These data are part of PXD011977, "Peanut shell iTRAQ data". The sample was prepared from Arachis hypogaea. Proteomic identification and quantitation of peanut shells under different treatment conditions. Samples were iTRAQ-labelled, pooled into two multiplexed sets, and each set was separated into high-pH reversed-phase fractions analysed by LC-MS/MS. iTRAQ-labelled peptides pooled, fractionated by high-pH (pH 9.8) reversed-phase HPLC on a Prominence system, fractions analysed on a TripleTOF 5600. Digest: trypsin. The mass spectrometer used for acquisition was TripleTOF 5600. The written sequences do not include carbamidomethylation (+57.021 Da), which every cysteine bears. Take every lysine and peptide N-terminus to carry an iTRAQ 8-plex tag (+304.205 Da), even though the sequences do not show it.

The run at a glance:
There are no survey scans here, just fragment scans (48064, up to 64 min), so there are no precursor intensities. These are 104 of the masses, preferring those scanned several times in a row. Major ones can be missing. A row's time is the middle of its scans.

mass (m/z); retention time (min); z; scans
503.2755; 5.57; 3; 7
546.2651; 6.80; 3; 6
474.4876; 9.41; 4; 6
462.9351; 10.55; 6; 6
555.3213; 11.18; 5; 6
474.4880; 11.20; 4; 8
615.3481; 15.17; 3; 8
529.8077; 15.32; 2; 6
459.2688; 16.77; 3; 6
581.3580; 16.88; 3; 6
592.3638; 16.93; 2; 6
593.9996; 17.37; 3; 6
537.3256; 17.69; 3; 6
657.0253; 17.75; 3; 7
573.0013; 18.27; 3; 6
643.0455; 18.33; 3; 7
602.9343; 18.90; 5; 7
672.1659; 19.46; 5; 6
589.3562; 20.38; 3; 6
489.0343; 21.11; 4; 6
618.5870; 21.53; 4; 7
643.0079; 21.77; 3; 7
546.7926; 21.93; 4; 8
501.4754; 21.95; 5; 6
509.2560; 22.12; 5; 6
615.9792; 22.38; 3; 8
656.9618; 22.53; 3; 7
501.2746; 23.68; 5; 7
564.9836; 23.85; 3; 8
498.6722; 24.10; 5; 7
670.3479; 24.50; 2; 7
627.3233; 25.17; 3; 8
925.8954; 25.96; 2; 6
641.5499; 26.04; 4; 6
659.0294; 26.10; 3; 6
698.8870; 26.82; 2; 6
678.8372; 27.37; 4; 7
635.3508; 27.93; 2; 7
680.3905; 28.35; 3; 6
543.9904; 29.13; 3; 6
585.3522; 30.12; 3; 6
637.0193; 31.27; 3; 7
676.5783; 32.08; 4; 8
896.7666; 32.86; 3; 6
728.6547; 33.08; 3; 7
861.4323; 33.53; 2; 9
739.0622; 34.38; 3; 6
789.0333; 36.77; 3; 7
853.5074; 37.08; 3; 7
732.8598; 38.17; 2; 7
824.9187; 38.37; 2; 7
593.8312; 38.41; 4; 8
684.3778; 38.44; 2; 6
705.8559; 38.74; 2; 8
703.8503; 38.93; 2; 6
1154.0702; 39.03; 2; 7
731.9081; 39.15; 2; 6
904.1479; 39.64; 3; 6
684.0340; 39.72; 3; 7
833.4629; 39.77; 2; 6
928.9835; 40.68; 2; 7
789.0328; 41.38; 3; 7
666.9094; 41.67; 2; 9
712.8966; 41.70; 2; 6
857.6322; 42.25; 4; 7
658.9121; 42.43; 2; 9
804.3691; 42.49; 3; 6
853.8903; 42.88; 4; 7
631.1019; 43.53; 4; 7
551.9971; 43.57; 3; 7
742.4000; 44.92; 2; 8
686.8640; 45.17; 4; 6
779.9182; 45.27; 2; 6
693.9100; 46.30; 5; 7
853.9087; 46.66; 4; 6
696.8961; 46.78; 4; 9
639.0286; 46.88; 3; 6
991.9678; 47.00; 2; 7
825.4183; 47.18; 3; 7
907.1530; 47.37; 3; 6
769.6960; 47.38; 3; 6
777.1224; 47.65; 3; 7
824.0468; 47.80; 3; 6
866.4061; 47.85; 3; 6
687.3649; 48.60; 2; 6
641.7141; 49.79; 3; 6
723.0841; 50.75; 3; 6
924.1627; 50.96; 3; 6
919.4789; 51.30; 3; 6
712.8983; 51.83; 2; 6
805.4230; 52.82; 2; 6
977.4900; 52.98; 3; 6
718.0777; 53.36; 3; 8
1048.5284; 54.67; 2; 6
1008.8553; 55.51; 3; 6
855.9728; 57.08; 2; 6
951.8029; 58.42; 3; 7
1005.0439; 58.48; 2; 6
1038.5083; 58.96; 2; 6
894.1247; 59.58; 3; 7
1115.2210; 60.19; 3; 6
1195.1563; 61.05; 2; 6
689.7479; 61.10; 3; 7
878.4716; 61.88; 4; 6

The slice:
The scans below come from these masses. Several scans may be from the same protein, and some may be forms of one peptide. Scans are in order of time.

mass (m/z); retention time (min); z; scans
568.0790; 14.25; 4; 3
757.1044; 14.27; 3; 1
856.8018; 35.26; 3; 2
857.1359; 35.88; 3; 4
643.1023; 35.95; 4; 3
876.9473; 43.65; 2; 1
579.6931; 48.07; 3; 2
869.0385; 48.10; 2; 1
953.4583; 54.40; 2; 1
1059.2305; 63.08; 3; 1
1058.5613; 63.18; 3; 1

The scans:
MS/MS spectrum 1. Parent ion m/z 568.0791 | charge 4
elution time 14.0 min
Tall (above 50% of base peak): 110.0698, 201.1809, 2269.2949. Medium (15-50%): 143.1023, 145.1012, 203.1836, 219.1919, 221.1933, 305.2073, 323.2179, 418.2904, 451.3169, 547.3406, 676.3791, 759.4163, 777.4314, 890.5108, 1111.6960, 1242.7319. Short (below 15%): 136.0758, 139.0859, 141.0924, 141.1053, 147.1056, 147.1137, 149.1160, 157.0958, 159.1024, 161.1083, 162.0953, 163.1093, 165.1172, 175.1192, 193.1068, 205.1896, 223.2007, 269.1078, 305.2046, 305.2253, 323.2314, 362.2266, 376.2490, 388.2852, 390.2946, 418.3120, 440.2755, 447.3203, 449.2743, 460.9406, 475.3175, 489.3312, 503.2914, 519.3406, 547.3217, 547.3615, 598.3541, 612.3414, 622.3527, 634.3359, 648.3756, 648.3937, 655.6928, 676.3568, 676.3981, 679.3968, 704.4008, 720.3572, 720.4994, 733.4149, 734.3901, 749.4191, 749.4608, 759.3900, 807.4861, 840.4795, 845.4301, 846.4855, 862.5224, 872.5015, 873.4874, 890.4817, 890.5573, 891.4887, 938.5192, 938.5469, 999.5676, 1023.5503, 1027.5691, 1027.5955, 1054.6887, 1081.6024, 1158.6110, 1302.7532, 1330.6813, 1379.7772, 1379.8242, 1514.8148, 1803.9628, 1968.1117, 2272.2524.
Peak identities: y1 (451.32), y4 (1054.69), y5 (1111.70), y6 (1242.73), y7 (1379.82), b1 (418.29), b2 (547.34), b3 (676.38), b4 (777.43), b5 (890.51), b6 (1027.57), b7 (1158.61), b4-H2O (759.42), b5-H2O (872.50), a1 (390.29), a2 (519.34), a3 (648.39), precursor (2269.29), Imm-H (110.07)
ID: IEETLHMGGNKK (99%)

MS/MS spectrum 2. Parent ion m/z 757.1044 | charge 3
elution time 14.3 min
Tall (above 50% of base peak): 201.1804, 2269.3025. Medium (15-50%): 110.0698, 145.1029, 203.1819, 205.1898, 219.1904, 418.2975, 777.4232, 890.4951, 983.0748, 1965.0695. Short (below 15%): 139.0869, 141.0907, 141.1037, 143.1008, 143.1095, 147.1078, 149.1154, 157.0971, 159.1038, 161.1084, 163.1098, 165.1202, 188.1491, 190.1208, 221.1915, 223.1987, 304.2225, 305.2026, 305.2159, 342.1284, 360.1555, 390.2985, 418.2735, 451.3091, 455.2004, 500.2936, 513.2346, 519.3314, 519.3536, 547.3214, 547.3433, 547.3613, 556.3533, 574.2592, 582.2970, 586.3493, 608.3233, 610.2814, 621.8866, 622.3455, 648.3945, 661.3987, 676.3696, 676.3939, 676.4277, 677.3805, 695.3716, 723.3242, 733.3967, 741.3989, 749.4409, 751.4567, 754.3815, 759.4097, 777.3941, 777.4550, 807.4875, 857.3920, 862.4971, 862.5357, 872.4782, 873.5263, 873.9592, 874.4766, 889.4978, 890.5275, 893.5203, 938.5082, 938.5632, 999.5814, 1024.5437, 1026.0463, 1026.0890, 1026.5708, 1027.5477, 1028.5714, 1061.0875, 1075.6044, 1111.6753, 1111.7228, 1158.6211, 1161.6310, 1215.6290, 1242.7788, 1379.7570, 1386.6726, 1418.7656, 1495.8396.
Same neutral mass as scan 1, at another charge and at about the same time. Shared peaks include scan 1's b1, b2, b3, b4, b5 and b7.
Peak identities: y5 (1111.72), y5++ (556.35), y6++ (621.89), b1 (418.30), b2 (547.34), b3 (676.39), b4 (777.42), b5 (890.53), b7 (1158.62), b8 (1215.63), b8++ (608.32), b10 (1386.67), y4-NH3++ (519.33), b4-H2O (759.41), a1 (390.30), a2 (519.35), a3 (648.39), a4 (749.44), GGNK internal (661.40), Imm-H (110.07), cleaved tag (305.22)
ID: IEETLHMGGNKK (99%)

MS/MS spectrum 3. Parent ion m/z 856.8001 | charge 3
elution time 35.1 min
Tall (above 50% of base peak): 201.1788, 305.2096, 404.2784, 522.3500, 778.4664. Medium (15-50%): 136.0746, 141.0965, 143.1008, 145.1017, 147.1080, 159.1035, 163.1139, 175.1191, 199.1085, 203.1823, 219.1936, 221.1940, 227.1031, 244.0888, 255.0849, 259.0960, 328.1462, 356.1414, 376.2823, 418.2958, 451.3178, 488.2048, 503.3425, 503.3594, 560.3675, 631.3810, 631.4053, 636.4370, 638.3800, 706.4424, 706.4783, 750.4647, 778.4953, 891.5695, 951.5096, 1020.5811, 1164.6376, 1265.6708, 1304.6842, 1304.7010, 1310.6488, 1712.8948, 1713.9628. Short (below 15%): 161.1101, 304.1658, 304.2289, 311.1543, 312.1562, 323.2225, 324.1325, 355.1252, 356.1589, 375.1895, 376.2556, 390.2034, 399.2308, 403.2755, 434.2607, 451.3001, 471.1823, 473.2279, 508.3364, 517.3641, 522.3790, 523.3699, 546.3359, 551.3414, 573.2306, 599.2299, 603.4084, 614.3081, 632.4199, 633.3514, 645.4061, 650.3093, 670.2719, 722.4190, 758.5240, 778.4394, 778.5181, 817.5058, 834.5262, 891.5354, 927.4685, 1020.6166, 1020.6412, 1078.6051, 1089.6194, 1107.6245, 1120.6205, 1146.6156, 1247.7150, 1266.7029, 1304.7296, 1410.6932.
Peak identities: y1 (451.32), y2 (522.35), y4 (706.48), y5 (834.53), b1 (404.28), b2 (503.34), b3 (560.37), b4 (631.41), b5 (778.47), b6 (891.57), b7 (1020.62), b8 (1107.62), b9 (1164.64), b10 (1265.67), y5-NH3 (817.51), b8-H2O (1089.62), b10-H2O (1247.72), a1 (376.28), a4 (603.41), TPE internal (328.15), PEE internal (356.14), cleaved tag (305.21)
ID: VVGAFLESGTPEENQAIAK (99%)

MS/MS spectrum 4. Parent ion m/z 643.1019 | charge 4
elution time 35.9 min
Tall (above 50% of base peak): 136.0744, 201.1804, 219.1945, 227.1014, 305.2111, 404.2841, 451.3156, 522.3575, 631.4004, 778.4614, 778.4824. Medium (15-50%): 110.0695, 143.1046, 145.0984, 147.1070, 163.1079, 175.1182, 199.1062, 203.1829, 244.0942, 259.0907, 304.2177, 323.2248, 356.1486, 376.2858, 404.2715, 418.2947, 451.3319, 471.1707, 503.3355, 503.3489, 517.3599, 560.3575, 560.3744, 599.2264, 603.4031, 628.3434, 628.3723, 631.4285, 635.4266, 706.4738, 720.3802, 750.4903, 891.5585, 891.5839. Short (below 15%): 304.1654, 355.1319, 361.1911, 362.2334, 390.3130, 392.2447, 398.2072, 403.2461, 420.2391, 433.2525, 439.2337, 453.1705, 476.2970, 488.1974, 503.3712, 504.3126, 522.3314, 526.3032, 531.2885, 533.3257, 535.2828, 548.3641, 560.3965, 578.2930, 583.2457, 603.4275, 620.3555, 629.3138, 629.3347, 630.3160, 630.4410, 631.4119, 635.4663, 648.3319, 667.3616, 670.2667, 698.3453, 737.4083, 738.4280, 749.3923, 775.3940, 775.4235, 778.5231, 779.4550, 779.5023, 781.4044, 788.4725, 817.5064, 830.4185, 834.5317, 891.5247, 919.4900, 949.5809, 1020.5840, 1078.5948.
Relative to scan 3, the neutral mass is about 1.00 Da heavier. Shared peaks include that scan's b3, b4, b5, b6, y1, y2, y4 and y5.
Peak identities: y1 (451.32), y2 (522.36), y4 (706.47), y5 (834.53), y6 (949.58), y7 (1078.59), y12++ (775.39), b1 (404.28), b2 (503.35), b3 (560.37), b4 (631.41), b5 (778.48), b6 (891.56), b7 (1020.58), y5-NH3 (817.51), y7-NH3++ (531.29), a1 (376.29), cleaved tag (305.21)
ID: VVGAFLESGTPEEN[Deamidated]QAIAK (85%) or VVGAFLESGTPEENQAIAK via the M+1 peak (5%)
A deamidated peptide is hard to tell from a heavier isotope of the unmodified one.

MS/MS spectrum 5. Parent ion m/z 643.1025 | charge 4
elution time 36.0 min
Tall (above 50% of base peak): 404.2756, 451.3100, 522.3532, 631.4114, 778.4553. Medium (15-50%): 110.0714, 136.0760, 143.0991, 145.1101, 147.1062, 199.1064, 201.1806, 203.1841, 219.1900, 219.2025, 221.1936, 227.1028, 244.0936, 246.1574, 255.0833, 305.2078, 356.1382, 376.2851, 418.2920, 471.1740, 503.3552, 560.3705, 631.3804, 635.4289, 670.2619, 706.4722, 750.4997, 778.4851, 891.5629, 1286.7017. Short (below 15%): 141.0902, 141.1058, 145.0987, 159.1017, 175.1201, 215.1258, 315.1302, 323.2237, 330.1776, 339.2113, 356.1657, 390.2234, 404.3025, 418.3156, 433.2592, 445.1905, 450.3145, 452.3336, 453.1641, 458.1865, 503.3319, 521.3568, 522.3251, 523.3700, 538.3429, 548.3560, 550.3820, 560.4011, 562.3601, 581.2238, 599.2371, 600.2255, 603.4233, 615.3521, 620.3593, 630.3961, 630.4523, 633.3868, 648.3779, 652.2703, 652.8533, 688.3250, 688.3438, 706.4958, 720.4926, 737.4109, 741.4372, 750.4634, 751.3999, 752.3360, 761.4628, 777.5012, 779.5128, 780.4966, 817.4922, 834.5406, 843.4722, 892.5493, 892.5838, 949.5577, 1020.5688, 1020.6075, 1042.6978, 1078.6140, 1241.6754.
The same precursor as scan 4 and at about the same time. The peaks in common include scan 4's b4, b5, b6, y1, y2, y4, y5 and y7.
Peak identities: y1 (451.31), y2 (522.35), y3 (635.43), y4 (706.47), y5 (834.54), y6 (949.56), y7 (1078.61), y9++ (652.85), b1 (404.28), b2 (503.36), b3 (560.37), b4 (631.41), b5 (778.49), b6 (891.56), b7 (1020.61), y5-NH3 (817.49), y9-H2O (1286.70), a1 (376.29), N[Deamidated]QA internal (315.13), PEEN[Deamidated] internal (471.17)
ID: VVGAFLESGTPEEN[Deamidated]QAIAK (90%) or VVGAFLESGTPEENQ[Deamidated]AIAK (5%)
The site of the modification is ambiguous.

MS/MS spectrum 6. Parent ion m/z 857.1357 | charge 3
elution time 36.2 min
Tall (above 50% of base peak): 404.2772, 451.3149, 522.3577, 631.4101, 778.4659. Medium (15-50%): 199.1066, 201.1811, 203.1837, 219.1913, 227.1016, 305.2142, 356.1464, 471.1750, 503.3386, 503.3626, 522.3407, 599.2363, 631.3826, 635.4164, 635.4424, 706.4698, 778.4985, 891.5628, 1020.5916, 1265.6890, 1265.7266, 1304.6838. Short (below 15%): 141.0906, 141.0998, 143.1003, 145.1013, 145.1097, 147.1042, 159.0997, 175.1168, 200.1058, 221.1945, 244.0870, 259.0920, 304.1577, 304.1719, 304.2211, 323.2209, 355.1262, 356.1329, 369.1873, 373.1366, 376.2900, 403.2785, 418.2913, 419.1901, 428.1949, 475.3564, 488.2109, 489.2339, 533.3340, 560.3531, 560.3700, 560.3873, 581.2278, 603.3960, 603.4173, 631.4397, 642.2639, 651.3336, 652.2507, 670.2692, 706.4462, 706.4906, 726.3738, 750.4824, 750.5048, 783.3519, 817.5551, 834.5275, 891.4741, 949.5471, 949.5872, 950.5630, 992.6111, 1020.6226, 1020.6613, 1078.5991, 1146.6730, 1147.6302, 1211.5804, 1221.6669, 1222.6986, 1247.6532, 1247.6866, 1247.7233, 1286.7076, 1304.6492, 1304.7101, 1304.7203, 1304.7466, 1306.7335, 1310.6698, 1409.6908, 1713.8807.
Same neutral mass as scan 5, in a different charge state and at about the same time. Recurring here: that scan's b7, y1, y2, y3, y4, y5, y6 and y7.
Peak identities: y1 (451.31), y2 (522.36), y3 (635.44), y4 (706.47), y5 (834.53), y6 (949.55), y7 (1078.60), y9 (1304.71), b1 (404.28), b2 (503.34), b3 (560.37), b4 (631.41), b5 (778.47), b6 (891.56), b7 (1020.59), b10 (1265.69), y9-H2O (1286.71), b10-H2O (1247.69), a1 (376.29), a2 (475.36)
ID: VVGAFLESGTPEEN[Deamidated]QAIAK (95%)

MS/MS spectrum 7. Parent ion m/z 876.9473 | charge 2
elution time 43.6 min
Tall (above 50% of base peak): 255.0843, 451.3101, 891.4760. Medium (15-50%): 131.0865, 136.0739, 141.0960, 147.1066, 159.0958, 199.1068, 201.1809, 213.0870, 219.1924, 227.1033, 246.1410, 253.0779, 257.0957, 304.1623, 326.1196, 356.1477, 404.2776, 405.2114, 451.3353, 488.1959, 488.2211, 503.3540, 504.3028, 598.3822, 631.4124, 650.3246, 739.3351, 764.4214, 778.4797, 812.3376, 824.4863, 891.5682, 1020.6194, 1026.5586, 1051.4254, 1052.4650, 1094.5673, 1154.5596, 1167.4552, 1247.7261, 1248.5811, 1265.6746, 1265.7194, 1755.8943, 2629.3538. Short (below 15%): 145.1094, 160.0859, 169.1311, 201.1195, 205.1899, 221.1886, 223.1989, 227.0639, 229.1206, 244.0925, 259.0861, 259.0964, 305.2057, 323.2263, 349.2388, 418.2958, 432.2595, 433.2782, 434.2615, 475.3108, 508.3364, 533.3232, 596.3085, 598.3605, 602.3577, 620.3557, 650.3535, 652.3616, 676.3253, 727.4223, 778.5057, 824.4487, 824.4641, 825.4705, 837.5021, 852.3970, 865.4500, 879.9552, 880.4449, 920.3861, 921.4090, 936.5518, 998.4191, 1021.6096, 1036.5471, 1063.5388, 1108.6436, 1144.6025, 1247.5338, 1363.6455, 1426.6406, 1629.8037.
Relative to scan 3, this peptide measures about 815.50 Da lighter. The peaks in common include that scan's b1, b2, b4, b5, b6 and b7.
Peak identities: y4 (488.20), b1 (404.28), b2 (503.35), b4 (631.41), b5 (778.48), b6 (891.57), b7 (1020.62), b10 (1265.72), y2-H2O (244.09), b10-H2O (1247.73)
ID: VVGAFLESGTPEEN (80%)

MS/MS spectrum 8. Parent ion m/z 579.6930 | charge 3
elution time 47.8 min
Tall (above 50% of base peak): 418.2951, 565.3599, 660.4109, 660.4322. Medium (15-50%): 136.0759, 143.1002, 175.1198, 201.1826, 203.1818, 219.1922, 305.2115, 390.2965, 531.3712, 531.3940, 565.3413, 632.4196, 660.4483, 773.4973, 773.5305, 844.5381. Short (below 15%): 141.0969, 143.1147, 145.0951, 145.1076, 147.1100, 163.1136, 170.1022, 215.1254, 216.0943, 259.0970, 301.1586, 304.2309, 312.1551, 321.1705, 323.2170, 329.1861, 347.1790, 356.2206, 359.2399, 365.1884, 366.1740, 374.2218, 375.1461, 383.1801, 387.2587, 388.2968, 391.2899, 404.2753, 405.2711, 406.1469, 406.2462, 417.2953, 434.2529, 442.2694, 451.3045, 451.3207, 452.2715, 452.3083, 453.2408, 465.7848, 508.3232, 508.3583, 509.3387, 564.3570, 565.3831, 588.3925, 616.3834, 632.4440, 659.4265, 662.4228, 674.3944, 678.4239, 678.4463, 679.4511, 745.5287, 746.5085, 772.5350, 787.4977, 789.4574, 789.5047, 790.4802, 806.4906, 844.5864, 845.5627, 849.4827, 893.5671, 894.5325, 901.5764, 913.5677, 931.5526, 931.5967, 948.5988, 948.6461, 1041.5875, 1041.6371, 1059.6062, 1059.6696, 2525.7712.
Peak identities: y1 (451.32), y3 (565.36), y4 (678.45), y5 (806.49), b1 (418.30), b2 (531.37), b3 (660.43), b4 (773.50), b5 (844.54), b6-H2O (913.57), b7-H2O (1041.64), a1 (390.30), a3 (632.42), cleaved tag (305.21)
ID: ILELASQLGGK (99%)

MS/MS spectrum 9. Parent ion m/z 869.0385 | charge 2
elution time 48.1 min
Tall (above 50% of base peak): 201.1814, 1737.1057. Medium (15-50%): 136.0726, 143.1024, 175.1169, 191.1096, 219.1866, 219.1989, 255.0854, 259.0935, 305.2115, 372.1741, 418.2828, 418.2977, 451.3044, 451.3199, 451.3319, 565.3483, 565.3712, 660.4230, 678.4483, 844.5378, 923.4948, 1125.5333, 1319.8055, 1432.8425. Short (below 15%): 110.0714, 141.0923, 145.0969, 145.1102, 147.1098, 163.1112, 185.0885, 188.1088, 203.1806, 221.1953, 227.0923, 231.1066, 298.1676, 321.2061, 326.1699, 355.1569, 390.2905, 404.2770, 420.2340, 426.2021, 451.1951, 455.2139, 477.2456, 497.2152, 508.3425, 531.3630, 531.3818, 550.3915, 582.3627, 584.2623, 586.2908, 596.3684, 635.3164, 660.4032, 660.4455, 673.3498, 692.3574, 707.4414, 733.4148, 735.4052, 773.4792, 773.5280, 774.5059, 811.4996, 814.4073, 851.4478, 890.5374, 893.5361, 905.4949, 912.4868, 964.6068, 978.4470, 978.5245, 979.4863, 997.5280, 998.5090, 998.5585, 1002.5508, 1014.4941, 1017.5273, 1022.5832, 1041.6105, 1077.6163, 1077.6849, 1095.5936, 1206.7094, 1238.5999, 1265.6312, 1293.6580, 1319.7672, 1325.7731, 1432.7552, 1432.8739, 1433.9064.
Same neutral mass as scan 8, at another charge and at about the same time. Recurring here: that scan's b1, b2, b3, b5, y1, y3 and y4.
Peak identities: y1 (451.32), y2 (508.34), y3 (565.37), y4 (678.45), y6 (893.54), y9 (1206.71), y10 (1319.77), y10++ (660.40), b1 (418.30), b2 (531.38), b3 (660.42), b5 (844.54), b7-H2O (1041.61), cleaved tag (305.21)
ID: ILELASQLGGK (99%)

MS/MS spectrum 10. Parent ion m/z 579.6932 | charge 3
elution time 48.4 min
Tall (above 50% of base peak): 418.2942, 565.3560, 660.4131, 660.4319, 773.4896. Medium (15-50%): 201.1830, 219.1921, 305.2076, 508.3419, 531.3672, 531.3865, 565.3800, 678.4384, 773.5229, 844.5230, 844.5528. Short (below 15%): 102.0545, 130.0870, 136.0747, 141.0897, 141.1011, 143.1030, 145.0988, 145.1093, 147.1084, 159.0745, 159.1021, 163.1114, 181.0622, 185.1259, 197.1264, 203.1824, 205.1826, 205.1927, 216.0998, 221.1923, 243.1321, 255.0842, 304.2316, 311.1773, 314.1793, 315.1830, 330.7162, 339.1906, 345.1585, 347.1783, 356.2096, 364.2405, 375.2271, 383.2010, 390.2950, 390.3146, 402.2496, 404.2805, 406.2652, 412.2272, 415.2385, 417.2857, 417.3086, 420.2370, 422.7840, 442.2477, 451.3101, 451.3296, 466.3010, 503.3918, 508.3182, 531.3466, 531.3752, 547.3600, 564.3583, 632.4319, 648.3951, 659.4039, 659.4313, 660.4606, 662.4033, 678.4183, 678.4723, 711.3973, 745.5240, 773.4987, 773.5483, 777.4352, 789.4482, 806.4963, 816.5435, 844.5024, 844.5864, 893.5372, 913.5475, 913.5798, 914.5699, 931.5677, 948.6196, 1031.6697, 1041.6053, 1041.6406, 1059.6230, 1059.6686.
Same precursor as scan 8. Shared peaks include that scan's b1, b2, b4, y1, y3, y4 and y5.
Peak identities: y1 (451.31), y2 (508.34), y3 (565.36), y4 (678.44), y5 (806.50), y6 (893.54), b1 (418.29), b2 (531.38), b3 (660.41), b4 (773.50), b6 (931.57), b7 (1059.62), y4-H2O (660.43), b6-H2O (913.55), b7-H2O (1041.61), a1 (390.30), a3 (632.43), Imm-E (102.05), cleaved tag (305.21)
ID: ILELASQLGGK (99%)

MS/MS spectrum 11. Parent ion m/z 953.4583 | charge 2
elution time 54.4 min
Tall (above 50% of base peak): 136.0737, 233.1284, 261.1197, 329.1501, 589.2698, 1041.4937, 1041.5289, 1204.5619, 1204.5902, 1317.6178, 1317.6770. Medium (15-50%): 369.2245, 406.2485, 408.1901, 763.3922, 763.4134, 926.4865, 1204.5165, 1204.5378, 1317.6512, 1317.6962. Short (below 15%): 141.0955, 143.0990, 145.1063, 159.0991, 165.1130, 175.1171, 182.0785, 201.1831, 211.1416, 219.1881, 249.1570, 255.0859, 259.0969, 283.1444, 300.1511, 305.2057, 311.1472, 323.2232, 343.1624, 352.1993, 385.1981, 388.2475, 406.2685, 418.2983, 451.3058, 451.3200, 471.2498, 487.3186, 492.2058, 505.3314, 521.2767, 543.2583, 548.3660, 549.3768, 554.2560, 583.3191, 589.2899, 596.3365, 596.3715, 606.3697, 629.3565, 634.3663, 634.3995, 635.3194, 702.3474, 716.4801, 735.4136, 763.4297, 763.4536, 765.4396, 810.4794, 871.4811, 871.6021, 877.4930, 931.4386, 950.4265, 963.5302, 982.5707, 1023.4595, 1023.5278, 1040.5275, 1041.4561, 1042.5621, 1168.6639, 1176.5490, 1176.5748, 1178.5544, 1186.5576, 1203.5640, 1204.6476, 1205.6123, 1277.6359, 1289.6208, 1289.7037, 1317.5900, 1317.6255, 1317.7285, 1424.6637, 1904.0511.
Peak identities: y1 (182.08), y2 (329.15), y3 (492.21), y4 (589.27), y5 (702.35), b2 (505.33), b3 (634.37), b4 (763.41), b5 (926.49), b6 (1041.49), b7 (1204.56), b8 (1317.65), b2-H2O (487.32), b7-H2O (1186.56), a3 (606.37), a4 (735.41), a7 (1176.57), PYF internal (408.19), LPYF internal (521.28), Imm-Y (136.07)
ID: TVEEYDYLPYFY (99%)

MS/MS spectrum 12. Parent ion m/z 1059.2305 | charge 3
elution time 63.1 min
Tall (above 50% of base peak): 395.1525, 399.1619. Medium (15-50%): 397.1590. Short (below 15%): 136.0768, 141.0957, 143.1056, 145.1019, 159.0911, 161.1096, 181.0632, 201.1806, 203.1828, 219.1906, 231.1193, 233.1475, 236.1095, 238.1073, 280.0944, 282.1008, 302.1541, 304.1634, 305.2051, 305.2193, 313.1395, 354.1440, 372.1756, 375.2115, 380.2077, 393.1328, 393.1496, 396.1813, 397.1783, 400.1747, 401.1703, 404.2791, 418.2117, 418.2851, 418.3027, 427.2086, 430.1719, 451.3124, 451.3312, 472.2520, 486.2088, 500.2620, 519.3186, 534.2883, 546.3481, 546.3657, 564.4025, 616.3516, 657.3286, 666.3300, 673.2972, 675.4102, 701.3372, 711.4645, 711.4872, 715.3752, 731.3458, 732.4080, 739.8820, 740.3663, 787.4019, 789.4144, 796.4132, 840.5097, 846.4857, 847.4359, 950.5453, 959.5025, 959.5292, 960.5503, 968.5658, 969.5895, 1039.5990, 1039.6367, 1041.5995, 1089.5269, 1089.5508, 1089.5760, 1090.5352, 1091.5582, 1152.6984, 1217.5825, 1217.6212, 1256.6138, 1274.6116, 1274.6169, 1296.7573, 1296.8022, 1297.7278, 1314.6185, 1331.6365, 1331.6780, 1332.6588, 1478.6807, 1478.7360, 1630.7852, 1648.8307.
Peak identities: y1 (451.31), y2 (564.40), y3 (711.46), y4 (840.51), y5 (968.57), y6 (1039.60), y7 (1152.70), y9 (1296.76), b1 (418.30), b2 (546.35), b3 (675.41), b4 (732.41), b9 (1089.55), b10 (1217.62), b11 (1274.62), b12 (1331.64), b13 (1478.74), b15 (1648.83), y5-H2O (950.55), b11-H2O (1256.61), b12-NH3 (1314.62), b15-H2O (1630.79)
ID: LQQ[Deamidated]GGGGGEQGGFLGMVGSLAQEFLK via the M+1 peak (90%)

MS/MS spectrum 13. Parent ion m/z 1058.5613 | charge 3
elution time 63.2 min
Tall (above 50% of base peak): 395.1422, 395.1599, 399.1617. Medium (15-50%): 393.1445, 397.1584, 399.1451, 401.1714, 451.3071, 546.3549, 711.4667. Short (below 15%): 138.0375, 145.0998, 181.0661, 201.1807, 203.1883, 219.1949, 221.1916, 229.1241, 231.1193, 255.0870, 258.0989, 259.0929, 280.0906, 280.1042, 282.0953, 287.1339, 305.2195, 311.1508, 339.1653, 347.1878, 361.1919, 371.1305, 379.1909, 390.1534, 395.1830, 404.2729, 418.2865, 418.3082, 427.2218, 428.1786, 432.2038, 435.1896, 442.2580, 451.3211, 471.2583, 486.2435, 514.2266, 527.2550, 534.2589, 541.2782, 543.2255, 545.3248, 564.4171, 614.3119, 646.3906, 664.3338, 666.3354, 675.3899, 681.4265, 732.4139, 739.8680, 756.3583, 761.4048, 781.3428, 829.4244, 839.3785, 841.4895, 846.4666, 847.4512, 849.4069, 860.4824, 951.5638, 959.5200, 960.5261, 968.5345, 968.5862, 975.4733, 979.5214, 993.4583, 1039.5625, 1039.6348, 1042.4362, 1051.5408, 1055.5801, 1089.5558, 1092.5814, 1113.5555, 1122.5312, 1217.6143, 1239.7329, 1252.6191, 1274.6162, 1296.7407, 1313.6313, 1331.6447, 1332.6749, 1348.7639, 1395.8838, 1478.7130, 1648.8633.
Peak identities: y1 (451.32), y3 (711.47), y5 (968.59), y8 (1239.73), y9 (1296.74), y16++ (979.52), b2 (546.35), b8 (959.52), y5-NH3 (951.56), b12-NH3 (1313.63), b8 isotope (960.53)
ID: LQQGGGGGEQGGFLGMVGSLAQEFLK (90%)

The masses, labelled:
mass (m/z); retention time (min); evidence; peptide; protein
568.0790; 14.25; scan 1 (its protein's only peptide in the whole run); IEETLHMGGNKK; Uncharacterized protein (A0A445CSM1) (rests on one peptide)
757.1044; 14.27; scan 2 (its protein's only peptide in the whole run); IEETLHMGGNKK; Uncharacterized protein (A0A445CSM1) (rests on one peptide)
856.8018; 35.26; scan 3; VVGAFLESGTPEENQAIAK; monodehydroascorbate reductase (NADH) (A0A445E7N6)
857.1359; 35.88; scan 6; VVGAFLESGTPEEN[Deamidated]QAIAK; monodehydroascorbate reductase (NADH) (A0A445E7N6)
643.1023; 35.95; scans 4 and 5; VVGAFLESGTPEEN[Deamidated]QAIAK (site uncertain); monodehydroascorbate reductase (NADH) (A0A445E7N6)
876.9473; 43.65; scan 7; VVGAFLESGTPEEN (uncertain); monodehydroascorbate reductase (NADH) (A0A445E7N6), if the peptide is right
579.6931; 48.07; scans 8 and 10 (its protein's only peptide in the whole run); ILELASQLGGK; Homoserine dehydrogenase (A0A444Z2C7) (rests on one peptide)
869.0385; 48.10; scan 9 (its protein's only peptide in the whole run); ILELASQLGGK; Homoserine dehydrogenase (A0A444Z2C7) (rests on one peptide)
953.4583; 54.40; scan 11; TVEEYDYLPYFY; monodehydroascorbate reductase (NADH) (A0A445E7N6)
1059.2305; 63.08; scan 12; LQQ[Deamidated]GGGGGEQGGFLGMVGSLAQEFLK via the M+1 peak; Peptidase C14 caspase domain-containing protein (A0A445AYU9)
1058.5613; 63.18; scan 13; LQQGGGGGEQGGFLGMVGSLAQEFLK; Peptidase C14 caspase domain-containing protein (A0A445AYU9)

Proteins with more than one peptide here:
- Scans 3, 4, 5, 6 and 11: 2 peptides of monodehydroascorbate reductase (NADH) (Ahy_A02g005596, A0A445E7N6). These scans cover residues 336-347 and 390-408 of its 433 residues. Scan 7 may belong here too.